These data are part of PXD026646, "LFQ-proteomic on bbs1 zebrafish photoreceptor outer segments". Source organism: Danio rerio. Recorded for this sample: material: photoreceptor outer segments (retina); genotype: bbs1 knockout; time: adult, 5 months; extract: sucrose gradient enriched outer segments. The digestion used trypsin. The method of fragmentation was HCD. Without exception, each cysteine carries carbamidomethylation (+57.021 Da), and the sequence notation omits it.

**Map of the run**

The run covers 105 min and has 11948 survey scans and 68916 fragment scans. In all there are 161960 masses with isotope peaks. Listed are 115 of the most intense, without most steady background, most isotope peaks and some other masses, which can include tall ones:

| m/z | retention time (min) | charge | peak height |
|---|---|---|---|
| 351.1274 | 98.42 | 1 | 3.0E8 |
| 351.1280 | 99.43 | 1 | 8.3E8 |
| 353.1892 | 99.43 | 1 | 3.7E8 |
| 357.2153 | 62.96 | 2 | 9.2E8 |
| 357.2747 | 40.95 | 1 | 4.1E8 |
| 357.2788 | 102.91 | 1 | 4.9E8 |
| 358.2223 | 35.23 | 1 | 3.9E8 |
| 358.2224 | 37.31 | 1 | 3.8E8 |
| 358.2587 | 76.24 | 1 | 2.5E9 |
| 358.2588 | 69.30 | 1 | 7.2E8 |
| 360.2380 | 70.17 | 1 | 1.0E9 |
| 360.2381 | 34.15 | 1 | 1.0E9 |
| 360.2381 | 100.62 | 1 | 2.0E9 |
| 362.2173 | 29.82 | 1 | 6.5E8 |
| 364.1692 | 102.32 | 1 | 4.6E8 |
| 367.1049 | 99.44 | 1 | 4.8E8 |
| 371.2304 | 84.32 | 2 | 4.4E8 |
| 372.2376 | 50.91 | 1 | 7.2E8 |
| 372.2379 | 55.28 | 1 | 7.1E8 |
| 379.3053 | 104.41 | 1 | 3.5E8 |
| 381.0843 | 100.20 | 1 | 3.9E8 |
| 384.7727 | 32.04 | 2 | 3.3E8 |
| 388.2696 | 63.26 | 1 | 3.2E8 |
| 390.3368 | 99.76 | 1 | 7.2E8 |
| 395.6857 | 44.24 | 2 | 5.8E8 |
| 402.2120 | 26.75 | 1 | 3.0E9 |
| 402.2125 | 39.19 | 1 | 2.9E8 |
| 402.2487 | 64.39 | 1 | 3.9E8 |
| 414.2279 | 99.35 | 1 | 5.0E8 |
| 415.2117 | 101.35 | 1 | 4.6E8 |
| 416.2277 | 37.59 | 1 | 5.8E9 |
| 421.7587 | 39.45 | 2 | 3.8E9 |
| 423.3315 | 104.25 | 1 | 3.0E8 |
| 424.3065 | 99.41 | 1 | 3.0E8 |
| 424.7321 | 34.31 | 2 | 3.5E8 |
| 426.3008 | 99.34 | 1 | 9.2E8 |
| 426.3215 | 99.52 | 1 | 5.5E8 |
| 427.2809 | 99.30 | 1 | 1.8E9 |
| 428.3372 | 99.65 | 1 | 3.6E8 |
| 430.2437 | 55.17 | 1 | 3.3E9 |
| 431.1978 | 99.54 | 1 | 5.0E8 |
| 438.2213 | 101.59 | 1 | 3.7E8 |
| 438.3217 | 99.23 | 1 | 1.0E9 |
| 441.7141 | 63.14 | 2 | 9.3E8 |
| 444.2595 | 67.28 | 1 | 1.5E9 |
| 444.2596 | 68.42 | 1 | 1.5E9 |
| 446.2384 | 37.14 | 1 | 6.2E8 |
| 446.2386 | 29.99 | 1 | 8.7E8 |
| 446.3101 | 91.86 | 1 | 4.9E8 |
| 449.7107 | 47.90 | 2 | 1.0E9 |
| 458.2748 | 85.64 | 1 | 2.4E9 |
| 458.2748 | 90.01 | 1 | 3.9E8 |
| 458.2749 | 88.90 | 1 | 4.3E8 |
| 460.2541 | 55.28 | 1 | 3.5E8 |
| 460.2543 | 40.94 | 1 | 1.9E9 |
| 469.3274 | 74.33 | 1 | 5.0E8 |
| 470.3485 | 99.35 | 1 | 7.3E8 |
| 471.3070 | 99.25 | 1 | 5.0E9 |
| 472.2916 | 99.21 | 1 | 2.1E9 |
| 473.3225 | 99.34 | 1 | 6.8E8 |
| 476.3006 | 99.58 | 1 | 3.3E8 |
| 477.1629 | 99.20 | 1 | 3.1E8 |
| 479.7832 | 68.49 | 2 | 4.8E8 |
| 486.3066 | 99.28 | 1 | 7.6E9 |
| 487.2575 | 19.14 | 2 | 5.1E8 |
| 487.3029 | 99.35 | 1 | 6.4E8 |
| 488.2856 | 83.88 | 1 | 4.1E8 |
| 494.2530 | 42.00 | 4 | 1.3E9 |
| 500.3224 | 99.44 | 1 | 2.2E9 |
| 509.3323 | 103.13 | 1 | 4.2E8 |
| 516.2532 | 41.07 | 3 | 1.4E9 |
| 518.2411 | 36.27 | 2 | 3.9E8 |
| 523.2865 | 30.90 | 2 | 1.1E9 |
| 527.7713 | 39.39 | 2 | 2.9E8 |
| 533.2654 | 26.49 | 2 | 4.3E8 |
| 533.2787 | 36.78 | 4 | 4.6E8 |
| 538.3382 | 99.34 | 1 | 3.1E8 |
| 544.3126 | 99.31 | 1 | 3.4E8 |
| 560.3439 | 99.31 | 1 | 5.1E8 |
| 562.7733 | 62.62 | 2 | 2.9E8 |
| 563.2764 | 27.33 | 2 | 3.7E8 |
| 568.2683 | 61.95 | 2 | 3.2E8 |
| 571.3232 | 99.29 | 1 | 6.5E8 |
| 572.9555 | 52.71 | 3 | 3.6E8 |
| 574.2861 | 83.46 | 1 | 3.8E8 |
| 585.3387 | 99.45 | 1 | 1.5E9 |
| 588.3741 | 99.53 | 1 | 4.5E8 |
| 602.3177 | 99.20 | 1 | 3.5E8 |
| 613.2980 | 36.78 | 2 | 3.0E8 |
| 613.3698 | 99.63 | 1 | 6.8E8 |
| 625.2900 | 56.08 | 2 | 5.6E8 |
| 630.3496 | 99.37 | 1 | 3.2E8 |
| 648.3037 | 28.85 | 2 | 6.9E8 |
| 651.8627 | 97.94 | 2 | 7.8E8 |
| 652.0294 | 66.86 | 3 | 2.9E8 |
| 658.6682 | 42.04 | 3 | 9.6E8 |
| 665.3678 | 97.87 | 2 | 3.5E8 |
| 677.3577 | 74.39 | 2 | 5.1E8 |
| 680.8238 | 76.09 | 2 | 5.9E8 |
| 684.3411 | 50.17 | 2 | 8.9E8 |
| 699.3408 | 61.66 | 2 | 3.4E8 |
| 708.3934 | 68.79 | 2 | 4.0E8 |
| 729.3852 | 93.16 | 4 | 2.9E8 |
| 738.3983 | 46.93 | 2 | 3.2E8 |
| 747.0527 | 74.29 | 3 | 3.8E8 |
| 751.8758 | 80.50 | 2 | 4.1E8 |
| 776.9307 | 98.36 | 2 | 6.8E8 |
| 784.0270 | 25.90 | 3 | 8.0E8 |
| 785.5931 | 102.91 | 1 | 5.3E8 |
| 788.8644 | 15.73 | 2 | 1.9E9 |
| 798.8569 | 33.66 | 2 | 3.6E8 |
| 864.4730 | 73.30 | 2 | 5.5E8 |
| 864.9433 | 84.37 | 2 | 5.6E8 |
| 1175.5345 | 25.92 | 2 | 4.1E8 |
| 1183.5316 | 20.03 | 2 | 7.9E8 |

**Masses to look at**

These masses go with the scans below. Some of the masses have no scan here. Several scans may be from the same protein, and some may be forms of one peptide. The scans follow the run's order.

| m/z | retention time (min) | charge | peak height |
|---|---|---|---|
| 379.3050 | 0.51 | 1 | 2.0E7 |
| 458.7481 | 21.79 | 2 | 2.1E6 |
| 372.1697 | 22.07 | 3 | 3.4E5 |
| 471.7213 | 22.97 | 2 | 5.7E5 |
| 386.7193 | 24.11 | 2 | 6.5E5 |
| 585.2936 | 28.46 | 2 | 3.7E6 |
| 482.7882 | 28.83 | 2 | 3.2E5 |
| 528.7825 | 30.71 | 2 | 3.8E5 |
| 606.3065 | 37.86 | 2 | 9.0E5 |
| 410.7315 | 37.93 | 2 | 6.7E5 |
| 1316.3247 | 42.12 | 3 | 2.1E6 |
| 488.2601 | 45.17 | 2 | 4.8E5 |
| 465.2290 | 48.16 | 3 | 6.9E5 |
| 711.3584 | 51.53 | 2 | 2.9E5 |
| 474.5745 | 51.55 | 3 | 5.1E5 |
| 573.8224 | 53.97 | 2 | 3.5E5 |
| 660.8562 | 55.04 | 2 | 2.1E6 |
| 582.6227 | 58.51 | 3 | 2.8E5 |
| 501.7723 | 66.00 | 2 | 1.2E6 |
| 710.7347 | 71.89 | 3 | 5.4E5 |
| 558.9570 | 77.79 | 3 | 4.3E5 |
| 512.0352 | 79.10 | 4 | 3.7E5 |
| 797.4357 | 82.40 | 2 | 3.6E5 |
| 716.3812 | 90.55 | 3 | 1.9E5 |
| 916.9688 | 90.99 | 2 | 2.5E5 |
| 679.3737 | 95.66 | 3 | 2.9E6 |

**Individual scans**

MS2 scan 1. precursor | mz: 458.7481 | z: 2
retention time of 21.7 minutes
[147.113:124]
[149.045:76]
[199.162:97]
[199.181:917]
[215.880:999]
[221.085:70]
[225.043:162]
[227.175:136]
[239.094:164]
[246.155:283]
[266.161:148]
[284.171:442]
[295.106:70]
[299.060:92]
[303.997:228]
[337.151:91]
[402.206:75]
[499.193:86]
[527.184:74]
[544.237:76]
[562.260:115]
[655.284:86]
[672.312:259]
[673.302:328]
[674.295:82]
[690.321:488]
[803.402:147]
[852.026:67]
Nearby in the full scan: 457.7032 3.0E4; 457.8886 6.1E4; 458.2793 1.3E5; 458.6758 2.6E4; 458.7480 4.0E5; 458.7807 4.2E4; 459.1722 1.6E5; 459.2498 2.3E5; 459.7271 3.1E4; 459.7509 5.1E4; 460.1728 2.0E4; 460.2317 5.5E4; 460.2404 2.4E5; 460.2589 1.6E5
Call: LIQYDHK
Conf.: very high, 99%
Close rivals: none
From: Recoverin 3 (rcvrn3, Q1LUD3)
Assignments: 199.181: a2, 690.321: y5, 284.171: y2, 673.302: y5-NH3, 672.312: y5-H2O, 266.161: y2-H2O, 803.402: y6, 227.175: b2, 147.113: y1, 562.260: y4, 337.151: y5-NH3^2, 402.206: y6^2

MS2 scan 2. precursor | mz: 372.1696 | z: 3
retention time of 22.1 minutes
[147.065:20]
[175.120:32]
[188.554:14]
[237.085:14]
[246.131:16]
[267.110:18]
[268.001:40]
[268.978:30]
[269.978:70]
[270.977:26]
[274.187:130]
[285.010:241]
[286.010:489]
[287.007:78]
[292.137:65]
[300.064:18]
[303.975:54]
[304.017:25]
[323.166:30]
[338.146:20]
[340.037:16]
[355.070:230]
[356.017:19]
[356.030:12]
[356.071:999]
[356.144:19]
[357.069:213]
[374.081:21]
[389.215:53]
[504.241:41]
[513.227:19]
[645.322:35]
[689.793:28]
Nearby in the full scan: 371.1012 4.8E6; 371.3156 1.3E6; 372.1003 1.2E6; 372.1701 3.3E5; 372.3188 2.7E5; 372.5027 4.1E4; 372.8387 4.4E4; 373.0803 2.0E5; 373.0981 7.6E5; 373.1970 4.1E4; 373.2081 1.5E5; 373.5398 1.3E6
Call: AEHCLDDVR
Conf.: high, 90%
Close rivals: none
From: Coronin (coro1b, A7MD67)
Assignments: 274.187: y2, 389.215: y3, 504.241: y4, 175.120: y1, 338.146: b3, 513.227: y8-H2O^2

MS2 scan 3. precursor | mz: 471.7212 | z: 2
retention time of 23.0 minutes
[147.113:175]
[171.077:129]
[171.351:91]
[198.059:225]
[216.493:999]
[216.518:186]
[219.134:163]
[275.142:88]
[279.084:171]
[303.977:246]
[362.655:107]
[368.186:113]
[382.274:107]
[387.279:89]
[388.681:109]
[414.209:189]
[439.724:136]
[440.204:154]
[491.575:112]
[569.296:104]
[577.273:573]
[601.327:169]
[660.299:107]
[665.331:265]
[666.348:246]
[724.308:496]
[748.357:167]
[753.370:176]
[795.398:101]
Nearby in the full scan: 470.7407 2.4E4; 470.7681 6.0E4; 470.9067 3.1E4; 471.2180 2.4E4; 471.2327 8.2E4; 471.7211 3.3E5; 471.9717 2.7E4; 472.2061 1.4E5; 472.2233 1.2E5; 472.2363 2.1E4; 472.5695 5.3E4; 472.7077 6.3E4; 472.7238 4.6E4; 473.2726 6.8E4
Call: RQEYM(ox)VT
Conf.: very low, 30%
Close rivals: none
From: Ribonuclease kappa-B (rnasekb, Q0P442), if the peptide is right
Assignments: 577.273: b4, 724.308: b5, 414.209: b3, 219.134: y2, 439.724: p-CH4SO^2, 362.655: b5^2

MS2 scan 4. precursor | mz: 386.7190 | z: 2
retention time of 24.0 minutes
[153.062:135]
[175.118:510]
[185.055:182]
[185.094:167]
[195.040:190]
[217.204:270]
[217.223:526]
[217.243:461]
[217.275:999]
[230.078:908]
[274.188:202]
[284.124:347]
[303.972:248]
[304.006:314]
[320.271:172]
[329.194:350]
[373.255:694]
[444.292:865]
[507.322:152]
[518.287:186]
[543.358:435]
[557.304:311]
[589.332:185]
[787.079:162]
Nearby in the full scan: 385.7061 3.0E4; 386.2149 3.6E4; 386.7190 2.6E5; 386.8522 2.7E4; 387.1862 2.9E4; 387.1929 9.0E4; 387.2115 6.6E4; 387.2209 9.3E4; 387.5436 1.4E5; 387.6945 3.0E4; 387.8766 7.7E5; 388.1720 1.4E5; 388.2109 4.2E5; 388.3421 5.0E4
Call: DNVAVVR
Conf.: very high, 99%
Close rivals: none
From: Trifunctional enzyme subunit alpha, mitochondrial (hadhaa, A7YT47)
Assignments: 230.078: b2, 444.292: y4, 373.255: y3, 175.118: y1, 543.358: y5, 274.188: y2

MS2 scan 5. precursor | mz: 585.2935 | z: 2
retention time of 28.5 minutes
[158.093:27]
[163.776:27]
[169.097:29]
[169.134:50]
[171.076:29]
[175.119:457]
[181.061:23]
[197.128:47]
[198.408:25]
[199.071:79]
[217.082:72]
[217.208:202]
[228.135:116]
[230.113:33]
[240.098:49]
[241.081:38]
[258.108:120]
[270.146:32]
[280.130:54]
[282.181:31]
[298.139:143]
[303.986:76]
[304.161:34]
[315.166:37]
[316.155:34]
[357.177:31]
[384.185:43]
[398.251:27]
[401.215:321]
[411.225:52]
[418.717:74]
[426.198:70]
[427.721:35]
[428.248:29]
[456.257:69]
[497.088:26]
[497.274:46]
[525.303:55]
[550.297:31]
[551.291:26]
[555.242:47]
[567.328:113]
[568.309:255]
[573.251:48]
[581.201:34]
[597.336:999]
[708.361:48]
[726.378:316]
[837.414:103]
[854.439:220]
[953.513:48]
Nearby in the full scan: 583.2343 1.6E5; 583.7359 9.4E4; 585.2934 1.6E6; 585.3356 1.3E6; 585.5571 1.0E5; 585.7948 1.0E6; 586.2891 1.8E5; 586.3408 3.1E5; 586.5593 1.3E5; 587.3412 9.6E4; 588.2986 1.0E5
Call: ESVQEPVPER
Conf.: very high, 99%
Close rivals: none
From: FILIA-N KH-like domain-containing protein (si:ch73-366l1.5, A0A286YA42)
Assignments: 597.336: y5, 175.119: y1, 401.215: y3, 726.378: y6, 854.439: y7, 298.139: b3-H2O, 258.108: int QE, 228.135: int VQ, 837.414: y7-NH3, 199.071: b2-H2O, 418.717: y7-H2O^2, 217.082: b2, 426.198: b4-H2O, 169.134: int PV-CO, 240.098: int QE-H2O, 573.251: b5, 708.361: y6-H2O, 953.513: y8, 555.242: b5-H2O, 197.128: int PV, 384.185: y3-NH3, 315.166: int SVQ, 427.721: y7^2, 304.161: y2, 316.155: b3, 230.113: int QE-CO, 357.177: int VQE, 158.093: y1-NH3

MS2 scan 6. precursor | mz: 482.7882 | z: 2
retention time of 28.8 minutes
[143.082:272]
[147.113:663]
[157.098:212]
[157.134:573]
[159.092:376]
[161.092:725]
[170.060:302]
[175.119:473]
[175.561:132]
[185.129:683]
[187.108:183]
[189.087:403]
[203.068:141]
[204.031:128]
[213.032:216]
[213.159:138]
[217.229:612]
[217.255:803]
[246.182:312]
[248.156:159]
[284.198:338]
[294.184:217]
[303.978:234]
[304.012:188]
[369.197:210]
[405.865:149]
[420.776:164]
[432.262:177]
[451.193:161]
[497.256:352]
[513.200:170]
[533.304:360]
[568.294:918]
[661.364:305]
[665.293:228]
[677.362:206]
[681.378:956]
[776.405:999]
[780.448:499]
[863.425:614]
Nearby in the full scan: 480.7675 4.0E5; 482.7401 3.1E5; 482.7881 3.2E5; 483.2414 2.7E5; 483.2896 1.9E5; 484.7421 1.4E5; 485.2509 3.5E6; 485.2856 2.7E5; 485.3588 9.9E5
Call: ALVLAQGHR
Conf.: very high, 99%
Close rivals: none
From: Coronin (coro1b, A7MD67)
Assignments: 681.378: y6, 568.294: y5, 185.129: b2, 157.134: a2, 780.448: y7, 175.119: y1, 497.256: y4, 284.198: b3, 369.197: y3

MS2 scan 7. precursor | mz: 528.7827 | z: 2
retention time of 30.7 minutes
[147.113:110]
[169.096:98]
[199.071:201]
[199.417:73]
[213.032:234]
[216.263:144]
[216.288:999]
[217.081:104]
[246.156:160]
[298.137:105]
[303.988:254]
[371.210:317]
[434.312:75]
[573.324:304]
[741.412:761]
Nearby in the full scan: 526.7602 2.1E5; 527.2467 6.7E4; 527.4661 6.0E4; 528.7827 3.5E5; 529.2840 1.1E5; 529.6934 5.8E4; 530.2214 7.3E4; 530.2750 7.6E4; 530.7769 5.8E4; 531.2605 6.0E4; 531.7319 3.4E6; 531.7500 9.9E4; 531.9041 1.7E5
Call: ESVPAPETVK
Conf.: high, 90%
Close rivals: none
From: FILIA-N KH-like domain-containing protein (si:ch73-366l1.5, A0A286YA42)
Assignments: 741.412: y7, 371.210: y7^2, 573.324: y5, 199.071: b2-H2O, 147.113: y1, 298.137: b3-H2O, 217.081: b2, 169.096: int PA

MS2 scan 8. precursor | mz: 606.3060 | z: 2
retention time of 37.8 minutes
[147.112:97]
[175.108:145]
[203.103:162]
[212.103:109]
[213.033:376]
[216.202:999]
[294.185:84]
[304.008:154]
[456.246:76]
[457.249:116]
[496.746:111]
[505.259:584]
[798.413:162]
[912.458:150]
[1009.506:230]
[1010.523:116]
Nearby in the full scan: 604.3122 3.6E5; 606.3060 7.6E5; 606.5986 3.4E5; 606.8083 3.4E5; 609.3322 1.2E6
Call: TTPNNGAVYFK
Conf.: very high, 99%
Close rivals: none
From: Cannabinoid receptor-interacting protein 1b (cnrip1b, E9QJH9)
Assignments: 505.259: y9^2, 1009.506: y9, 203.103: b2, 798.413: y7, 912.458: y8, 175.108: a2, 457.249: y3, 496.746: y9-NH3^2, 212.103: int PN, 147.112: y1, 294.185: y2

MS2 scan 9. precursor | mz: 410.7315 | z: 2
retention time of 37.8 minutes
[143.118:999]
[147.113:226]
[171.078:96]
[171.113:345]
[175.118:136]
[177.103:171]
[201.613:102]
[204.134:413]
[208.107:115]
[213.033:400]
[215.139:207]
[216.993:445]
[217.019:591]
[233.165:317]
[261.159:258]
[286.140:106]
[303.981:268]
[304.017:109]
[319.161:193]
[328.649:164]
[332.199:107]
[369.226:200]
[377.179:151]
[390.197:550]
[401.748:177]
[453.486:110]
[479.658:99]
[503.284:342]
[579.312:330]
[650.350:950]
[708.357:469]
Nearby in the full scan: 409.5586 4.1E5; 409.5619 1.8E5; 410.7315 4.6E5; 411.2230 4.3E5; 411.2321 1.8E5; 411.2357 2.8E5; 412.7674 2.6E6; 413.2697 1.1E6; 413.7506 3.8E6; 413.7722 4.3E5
Call: AVFLADGK
Conf.: very high, 99%
Close rivals: none
From: Coronin (coro1b, A7MD67)
Assignments: 143.118: a2, 650.350: y6, 390.197: y4, 204.134: y2, 171.113: b2, 503.284: y5, 233.165: int FL-CO, 261.159: int FL, 147.113: y1, 319.161: y3, 332.199: int FLA

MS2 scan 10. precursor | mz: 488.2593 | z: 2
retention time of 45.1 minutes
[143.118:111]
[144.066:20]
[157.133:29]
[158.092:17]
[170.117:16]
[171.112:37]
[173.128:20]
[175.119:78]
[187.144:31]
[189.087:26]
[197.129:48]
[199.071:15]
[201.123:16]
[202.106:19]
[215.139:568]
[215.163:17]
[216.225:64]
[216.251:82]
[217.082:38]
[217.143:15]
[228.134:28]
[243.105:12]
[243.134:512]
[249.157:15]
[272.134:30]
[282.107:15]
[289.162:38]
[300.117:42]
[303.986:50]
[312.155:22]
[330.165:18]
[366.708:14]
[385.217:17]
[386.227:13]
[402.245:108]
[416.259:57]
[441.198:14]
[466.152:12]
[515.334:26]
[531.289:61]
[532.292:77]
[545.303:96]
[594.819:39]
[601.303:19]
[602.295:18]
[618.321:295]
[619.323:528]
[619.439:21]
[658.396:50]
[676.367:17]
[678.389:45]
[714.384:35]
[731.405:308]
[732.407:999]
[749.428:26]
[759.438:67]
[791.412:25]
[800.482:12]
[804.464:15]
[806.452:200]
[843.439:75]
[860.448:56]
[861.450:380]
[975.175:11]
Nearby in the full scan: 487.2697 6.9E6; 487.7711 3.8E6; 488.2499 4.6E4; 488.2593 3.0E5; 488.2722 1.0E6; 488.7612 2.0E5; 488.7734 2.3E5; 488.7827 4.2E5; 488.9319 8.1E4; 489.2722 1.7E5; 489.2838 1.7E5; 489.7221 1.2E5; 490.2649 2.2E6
Call: DTTLEGLAR
Conf.: high, 90%
Close rivals: none
From: Trifunctional enzyme subunit alpha, mitochondrial (hadhaa, A7YT47)
Assignments: 545.303: y5, 175.119: y1, 759.438: y7, 416.259: y4, 658.396: y6, 300.117: b3-H2O, 217.082: b2, 189.087: a2, 158.092: y1-NH3, 199.071: b2-H2O
Further peaks fit a co-eluting peptide: IEISELNR (2+), giving 243.134: b2, 289.162: y2, 402.245: y3, 531.289: y4, 618.321: y5, 731.405: y6, 860.448: y7

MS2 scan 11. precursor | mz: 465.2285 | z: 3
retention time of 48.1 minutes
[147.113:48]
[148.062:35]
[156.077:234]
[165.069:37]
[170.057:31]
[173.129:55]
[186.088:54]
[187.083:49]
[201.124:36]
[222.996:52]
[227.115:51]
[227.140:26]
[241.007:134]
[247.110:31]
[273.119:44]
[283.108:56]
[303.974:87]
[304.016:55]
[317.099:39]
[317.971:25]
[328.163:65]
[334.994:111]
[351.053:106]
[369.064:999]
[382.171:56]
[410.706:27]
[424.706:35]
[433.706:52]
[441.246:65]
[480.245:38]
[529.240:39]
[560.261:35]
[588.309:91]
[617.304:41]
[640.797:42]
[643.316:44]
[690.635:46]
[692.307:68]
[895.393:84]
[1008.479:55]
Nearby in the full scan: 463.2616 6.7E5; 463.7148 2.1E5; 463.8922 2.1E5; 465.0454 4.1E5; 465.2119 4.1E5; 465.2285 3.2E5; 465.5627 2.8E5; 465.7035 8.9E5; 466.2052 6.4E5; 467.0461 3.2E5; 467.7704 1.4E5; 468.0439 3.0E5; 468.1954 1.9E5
Call: LSGQLDYHGFEK
Conf.: high, 90%
Close rivals: none
From: Trifunctional enzyme subunit alpha, mitochondrial (hadhaa, A7YT47)
Assignments: 895.393: y7, 382.171: y6-NH3^2, 173.129: a2, 1008.479: y8, 147.113: y1, 640.797: y11^2, 617.304: y5, 480.245: y4, 201.124: b2, 560.261: y9-NH3^2

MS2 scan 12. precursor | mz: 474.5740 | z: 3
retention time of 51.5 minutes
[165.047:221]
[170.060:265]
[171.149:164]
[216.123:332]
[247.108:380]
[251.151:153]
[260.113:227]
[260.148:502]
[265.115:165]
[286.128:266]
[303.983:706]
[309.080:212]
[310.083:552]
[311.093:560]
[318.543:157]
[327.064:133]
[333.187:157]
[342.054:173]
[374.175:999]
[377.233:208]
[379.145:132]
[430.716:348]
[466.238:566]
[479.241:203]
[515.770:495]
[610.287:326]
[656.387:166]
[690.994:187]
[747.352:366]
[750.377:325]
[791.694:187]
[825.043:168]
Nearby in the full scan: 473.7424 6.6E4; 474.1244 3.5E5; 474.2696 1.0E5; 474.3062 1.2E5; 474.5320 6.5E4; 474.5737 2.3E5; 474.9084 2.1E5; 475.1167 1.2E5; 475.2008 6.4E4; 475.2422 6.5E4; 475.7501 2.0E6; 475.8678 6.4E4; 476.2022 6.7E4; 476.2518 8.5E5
Call: EYVVALHMTSSGK
Conf.: very high, 99%
Close rivals: none
From: Recoverin 3 (rcvrn3, Q1LUD3)
Assignments: 374.175: y7^2, 466.238: y9^2, 515.770: y10^2, 747.352: y7, 430.716: y8^2, 610.287: y6, 479.241: y5, 265.115: a2

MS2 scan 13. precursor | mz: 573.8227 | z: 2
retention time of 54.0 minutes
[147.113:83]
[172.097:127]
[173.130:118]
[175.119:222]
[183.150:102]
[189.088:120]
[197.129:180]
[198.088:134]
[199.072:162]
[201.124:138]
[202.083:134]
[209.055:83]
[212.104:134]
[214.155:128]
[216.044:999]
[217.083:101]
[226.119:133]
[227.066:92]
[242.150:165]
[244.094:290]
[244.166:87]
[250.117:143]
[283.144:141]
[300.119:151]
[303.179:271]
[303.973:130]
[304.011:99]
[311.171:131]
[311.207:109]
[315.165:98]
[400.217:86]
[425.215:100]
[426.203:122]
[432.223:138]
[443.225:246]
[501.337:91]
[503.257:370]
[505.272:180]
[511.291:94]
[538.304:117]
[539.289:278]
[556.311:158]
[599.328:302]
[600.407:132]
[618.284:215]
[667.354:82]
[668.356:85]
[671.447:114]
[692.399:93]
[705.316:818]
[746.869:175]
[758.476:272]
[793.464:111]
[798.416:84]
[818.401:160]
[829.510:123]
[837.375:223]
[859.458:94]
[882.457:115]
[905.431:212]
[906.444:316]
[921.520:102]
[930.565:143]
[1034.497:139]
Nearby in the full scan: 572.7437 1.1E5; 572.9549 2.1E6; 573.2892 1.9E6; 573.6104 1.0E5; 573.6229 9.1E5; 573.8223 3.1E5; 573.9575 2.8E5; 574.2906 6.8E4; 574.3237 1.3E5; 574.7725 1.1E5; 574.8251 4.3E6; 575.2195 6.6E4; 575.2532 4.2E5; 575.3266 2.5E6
Call: DTTASAVAIGLK
Conf.: high, 90%
Close rivals: none
From: Trifunctional enzyme subunit alpha, mitochondrial (hadhaa, A7YT47)
Assignments: 758.476: y8, 199.072: b2-H2O, 300.119: b3-H2O, 930.565: y10, 600.407: y6, 829.510: y9, 189.088: a2, 671.447: y7, 217.083: b2, 501.337: y5, 147.113: y1
Further peaks fit a co-eluting peptide: QISNLQQSISDAEQR (3+), giving 175.119: y1, 242.150: b2, 303.179: y2, 432.223: y3, 443.225: b4, 503.257: y4, 556.311: b5, 618.284: y5, 705.316: y6, 818.401: y7, 905.431: y8

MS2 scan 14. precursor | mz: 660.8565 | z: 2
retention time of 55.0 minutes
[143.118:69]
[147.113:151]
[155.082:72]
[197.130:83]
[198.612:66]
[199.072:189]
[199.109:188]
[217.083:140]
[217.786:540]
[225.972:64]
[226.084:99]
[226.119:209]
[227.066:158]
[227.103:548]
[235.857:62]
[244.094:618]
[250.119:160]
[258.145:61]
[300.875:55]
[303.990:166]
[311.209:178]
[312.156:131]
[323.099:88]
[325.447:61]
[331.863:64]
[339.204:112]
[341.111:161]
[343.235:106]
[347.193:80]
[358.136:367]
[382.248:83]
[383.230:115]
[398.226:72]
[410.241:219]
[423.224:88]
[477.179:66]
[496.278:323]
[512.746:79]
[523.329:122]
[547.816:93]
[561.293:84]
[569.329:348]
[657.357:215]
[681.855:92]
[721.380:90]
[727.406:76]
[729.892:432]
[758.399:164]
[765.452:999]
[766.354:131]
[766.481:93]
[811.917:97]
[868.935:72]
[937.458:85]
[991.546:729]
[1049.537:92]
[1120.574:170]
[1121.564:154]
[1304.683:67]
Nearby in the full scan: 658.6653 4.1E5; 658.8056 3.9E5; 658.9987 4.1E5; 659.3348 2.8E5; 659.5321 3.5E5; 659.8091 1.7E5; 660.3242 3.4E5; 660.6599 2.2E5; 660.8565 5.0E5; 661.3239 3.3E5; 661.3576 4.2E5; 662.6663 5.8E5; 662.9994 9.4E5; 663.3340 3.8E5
Call: ESIPEPVPEPVK
Conf.: very high, 99%
Close rivals: none
From: FILIA-N KH-like domain-containing protein (si:ch73-366l1.5, A0A286YA42)
Assignments: 765.452: y7, 991.546: y9, 569.329: y5, 496.278: y9^2, 199.072: b2-H2O, 147.113: y1, 217.083: b2, 312.156: b3-H2O, 383.230: y7^2, 343.235: y3, 423.224: int PEPV

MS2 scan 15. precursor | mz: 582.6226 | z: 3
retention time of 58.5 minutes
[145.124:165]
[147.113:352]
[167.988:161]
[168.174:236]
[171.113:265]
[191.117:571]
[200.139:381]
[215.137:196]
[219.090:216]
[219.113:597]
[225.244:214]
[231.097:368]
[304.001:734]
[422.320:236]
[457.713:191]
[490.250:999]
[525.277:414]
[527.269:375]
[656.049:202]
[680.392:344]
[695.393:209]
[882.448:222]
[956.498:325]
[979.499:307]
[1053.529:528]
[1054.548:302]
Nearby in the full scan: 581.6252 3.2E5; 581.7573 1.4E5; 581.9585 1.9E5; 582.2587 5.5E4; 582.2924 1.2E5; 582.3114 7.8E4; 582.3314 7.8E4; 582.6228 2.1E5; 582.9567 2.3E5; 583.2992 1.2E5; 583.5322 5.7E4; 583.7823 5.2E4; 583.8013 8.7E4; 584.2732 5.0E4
Call: AFITEMPSSSGLPSHGK
Conf.: high, 90%
Close rivals: none
From: Phosphatidylinositol 4-phosphate 5-kinase type-1 gamma isoform X1 (pip5k1ca, A0A8M3B5L6)
Assignments: 219.113: b2, 191.117: a2, 1053.529: y11, 525.277: y5, 527.269: y11^2, 147.113: y1, 695.393: y7

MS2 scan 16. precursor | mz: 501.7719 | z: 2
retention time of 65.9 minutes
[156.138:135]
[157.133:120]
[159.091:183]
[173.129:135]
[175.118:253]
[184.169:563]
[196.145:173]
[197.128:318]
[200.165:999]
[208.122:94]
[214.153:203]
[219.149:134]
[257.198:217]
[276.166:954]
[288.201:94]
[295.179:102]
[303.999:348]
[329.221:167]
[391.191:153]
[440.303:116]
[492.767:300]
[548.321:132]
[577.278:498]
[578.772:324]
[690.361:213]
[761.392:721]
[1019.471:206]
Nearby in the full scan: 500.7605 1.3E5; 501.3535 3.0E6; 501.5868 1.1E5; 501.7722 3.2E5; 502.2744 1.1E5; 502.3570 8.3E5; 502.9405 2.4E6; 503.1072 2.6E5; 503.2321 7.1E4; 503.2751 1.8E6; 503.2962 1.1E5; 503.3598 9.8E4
Call: QLALWDTR
Conf.: very high, 99%
Close rivals: none
From: Coronin (coro1b, A7MD67)
Assignments: 276.166: y2, 761.392: y6, 577.278: y4, 492.767: p-H2O^2, 175.118: y1, 690.361: y5, 214.153: a2, 159.091: immonium W, 391.191: y3, 295.179: b3-H2O

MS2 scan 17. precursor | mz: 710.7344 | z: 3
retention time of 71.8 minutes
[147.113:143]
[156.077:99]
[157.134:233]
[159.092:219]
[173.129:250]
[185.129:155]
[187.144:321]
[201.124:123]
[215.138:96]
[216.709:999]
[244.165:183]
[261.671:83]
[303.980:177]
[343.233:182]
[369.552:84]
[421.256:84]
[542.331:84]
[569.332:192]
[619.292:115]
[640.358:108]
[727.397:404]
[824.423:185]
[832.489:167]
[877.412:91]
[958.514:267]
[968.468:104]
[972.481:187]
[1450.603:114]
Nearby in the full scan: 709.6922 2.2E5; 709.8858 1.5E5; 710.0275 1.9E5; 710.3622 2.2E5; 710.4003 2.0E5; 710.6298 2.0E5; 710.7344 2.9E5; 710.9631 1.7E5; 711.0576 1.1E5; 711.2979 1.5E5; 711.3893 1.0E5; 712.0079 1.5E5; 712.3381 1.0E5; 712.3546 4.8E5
Call: KPVPAPEIVQETISAPEPVK at M+1
Conf.: high, 90%
Close rivals: none
From: FILIA-N KH-like domain-containing protein (si:ch73-366l1.5, A0A286YA42)
Assignments: 727.397: y7, 569.332: y5, 343.233: y3, 832.489: b8, 147.113: y1, 640.358: y6

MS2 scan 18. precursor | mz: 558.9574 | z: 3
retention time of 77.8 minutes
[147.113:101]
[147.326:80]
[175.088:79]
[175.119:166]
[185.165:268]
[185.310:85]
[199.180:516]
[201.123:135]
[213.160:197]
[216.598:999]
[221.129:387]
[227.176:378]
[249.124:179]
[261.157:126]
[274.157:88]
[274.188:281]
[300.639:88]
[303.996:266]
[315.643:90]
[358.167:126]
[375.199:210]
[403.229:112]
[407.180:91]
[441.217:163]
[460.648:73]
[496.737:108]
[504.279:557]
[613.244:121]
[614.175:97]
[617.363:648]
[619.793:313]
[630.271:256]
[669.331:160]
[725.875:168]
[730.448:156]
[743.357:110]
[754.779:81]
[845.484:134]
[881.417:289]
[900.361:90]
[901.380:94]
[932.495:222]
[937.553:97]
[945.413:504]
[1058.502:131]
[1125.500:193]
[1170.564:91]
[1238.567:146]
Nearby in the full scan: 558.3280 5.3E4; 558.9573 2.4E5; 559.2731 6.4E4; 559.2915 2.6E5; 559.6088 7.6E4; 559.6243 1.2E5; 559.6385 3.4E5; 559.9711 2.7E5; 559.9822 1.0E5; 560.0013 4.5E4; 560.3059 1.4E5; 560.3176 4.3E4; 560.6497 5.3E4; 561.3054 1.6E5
Call: KEEDQLSDILTEVR
Conf.: very high, 99%
Close rivals: none
From: Coronin (coro1b, A7MD67)
Assignments: 617.363: y5, 504.279: y4, 945.413: b8, 274.188: y2, 630.271: b5, 932.495: y8, 175.119: y1, 730.448: y6, 845.484: y7, 1058.502: b9, 613.244: b5-NH3, 403.229: y3, 743.357: b6, 407.180: b7-NH3^2, 315.643: b5^2

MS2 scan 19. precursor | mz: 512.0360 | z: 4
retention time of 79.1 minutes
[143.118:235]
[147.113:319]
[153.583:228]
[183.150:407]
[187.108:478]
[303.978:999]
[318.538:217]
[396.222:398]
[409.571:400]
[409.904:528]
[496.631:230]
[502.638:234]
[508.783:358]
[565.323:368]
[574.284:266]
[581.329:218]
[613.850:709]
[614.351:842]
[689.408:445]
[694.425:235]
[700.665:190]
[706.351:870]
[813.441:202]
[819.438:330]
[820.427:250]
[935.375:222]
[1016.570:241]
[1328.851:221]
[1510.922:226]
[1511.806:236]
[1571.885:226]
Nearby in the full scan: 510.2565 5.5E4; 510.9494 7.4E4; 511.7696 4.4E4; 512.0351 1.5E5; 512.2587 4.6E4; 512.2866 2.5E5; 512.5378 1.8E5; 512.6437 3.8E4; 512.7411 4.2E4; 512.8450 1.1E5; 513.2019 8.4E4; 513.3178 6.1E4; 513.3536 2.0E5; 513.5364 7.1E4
Call: SPDHVLGLPIGQHIYLSAK
Conf.: high, 90%
Close rivals: none
From: NADH-cytochrome b5 reductase (cyb5r3, Q6NYE6)
Assignments: 706.351: b7, 614.351: y11^2 M+1, 613.850: y11^2, 409.904: y11^3 M+1, 409.571: y11^3, 396.222: int PIGQ, 565.323: y10^2, 508.783: y9^2, 819.438: b8, 147.113: y1, 1016.570: y9, 694.425: y6, 581.329: y5

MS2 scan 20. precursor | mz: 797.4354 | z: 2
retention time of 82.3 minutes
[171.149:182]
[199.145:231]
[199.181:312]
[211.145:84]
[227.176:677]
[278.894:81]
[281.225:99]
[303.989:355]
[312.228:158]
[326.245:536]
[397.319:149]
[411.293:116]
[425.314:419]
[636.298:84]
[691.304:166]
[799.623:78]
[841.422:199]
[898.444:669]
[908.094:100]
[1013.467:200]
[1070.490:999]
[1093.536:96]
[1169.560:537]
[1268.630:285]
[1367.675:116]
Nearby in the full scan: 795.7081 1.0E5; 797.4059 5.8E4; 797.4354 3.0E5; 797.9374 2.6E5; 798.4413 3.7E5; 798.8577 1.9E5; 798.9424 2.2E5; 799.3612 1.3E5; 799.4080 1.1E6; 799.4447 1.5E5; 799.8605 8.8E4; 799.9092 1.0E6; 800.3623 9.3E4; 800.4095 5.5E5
Call: LIVVVGDGPGFYTTR
Conf.: very high, 99%
Close rivals: none
From: Trifunctional enzyme subunit alpha, mitochondrial (hadhaa, A7YT47)
Assignments: 1070.490: y10, 227.176: b2, 898.444: y8, 1169.560: y11, 326.245: b3, 425.314: b4, 199.181: a2, 1268.630: y12, 199.145: int VV, 1013.467: y9, 841.422: y7, 171.149: int VV-CO, 312.228: int IVV, 397.319: a4

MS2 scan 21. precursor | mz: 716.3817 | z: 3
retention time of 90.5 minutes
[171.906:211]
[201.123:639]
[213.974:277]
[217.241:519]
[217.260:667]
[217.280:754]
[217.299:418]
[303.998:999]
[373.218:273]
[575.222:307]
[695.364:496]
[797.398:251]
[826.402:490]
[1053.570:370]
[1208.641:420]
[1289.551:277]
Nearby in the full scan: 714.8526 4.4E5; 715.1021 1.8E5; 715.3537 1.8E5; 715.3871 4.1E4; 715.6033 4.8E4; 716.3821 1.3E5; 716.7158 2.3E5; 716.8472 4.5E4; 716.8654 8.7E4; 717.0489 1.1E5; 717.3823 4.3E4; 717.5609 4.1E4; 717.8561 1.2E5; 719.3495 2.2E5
Call: DILLRPELEEIMANHPTR
Conf.: low, 60%
Close rivals: none
From: NADH-cytochrome b5 reductase (cyb5r3, Q6NYE6), if the peptide is right
Assignments: 201.123: a2, 695.364: y6, 826.402: y7, 1208.641: b10, 373.218: y3

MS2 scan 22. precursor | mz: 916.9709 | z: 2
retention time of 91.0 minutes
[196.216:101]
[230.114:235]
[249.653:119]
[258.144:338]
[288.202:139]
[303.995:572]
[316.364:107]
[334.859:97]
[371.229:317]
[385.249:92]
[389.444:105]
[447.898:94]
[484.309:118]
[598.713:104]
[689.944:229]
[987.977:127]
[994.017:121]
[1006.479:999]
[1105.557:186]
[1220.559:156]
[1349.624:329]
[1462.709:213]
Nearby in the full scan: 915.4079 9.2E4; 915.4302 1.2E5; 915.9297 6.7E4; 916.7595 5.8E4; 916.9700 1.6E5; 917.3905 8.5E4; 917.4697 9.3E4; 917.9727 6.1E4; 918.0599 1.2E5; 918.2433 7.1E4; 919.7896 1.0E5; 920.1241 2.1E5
Call: SAVLIEDVPFTEEDIR
Conf.: high, 90%
Close rivals: none
From: Ribonuclease kappa-B (rnasekb, Q0P442)
Assignments: 1006.479: y8, 258.144: b3, 1349.624: y11, 371.229: b4, 1462.709: y12, 1105.557: y9, 1220.559: y10, 288.202: y2, 484.309: b5

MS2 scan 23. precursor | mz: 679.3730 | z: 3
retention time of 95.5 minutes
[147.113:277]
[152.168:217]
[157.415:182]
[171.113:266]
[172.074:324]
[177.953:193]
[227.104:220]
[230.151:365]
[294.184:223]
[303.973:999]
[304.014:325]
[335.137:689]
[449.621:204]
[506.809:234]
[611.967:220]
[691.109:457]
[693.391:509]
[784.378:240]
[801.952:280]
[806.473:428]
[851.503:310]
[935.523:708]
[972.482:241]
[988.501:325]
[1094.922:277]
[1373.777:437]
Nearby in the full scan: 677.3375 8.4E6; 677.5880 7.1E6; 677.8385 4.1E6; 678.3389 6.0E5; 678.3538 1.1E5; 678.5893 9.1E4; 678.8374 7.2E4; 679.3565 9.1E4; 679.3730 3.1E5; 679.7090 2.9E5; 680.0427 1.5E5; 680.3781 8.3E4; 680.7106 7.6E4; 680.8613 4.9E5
Call: NGYVTKPEVIELSQAIFK
Conf.: very high, 99%
Close rivals: none
From: Recoverin 3 (rcvrn3, Q1LUD3)
Assignments: 935.523: y8, 335.137: b3, 693.391: y6, 1373.777: y12, 806.473: y7, 230.151: int TK, 988.501: b9, 172.074: b2, 851.503: y15^2, 801.952: y14^2, 147.113: y1, 294.184: y2, 227.104: int PE

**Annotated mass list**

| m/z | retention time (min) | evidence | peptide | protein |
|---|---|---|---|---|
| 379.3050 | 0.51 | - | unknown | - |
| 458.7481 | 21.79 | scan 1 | LIQYDHK | rcvrn3 |
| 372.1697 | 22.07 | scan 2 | AEHCLDDVR | coro1b |
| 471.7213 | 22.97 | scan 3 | RQEYM(ox)VT (only a guess) | rnasekb, if the peptide is right |
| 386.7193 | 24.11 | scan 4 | DNVAVVR | hadhaa |
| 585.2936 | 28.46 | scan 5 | ESVQEPVPER | si:ch73-366l1.5 |
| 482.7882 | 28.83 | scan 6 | ALVLAQGHR | coro1b |
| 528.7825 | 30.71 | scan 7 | ESVPAPETVK | si:ch73-366l1.5 |
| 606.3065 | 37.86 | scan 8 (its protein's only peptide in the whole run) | TTPNNGAVYFK | cnrip1b (rests on one peptide) |
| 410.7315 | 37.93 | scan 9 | AVFLADGK | coro1b |
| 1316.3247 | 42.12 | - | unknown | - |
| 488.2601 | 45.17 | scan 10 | DTTLEGLAR | hadhaa |
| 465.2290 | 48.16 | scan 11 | LSGQLDYHGFEK | hadhaa |
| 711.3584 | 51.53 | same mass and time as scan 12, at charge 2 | EYVVALHMTSSGK | rcvrn3 |
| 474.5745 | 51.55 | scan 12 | EYVVALHMTSSGK | rcvrn3 |
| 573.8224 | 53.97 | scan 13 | DTTASAVAIGLK | hadhaa |
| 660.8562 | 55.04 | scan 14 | ESIPEPVPEPVK | si:ch73-366l1.5 |
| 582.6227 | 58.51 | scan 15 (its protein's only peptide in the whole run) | AFITEMPSSSGLPSHGK | pip5k1ca (rests on one peptide) |
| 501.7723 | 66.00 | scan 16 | QLALWDTR | coro1b |
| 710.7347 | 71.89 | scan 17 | KPVPAPEIVQETISAPEPVK at M+1 | si:ch73-366l1.5 |
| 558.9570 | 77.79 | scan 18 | KEEDQLSDILTEVR | coro1b |
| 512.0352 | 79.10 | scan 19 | SPDHVLGLPIGQHIYLSAK | cyb5r3 |
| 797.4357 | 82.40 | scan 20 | LIVVVGDGPGFYTTR | hadhaa |
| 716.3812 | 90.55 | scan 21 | DILLRPELEEIMANHPTR (uncertain) | cyb5r3, if the peptide is right |
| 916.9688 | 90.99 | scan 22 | SAVLIEDVPFTEEDIR | rnasekb |
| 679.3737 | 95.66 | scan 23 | NGYVTKPEVIELSQAIFK | rcvrn3 |

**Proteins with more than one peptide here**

- Scans 1, 12 and 23: 3 peptides of Recoverin 3 (rcvrn3, Q1LUD3). These scans cover residues 85-97, 114-131 and 185-191 of its 191 residues.
- Scans 2, 6, 9, 16 and 18: 5 peptides of Coronin (coro1b, A7MD67). These scans cover residues 23-31, 227-234, 247-254, 458-471 and 475-483 of its 499 residues.
- Scans 4, 10, 11, 13 and 20: 5 peptides of Trifunctional enzyme subunit alpha, mitochondrial (hadhaa, A7YT47). These scans cover residues 45-51, 389-397, 427-438, 518-529 and 533-547 of its 761 residues.
- Scans 5, 7, 14 and 17: 4 peptides of FILIA-N KH-like domain-containing protein (si:ch73-366l1.5, A0A286YA42). These scans cover residues 149-168, 239-248, 307-318 and 329-338 of its 435 residues.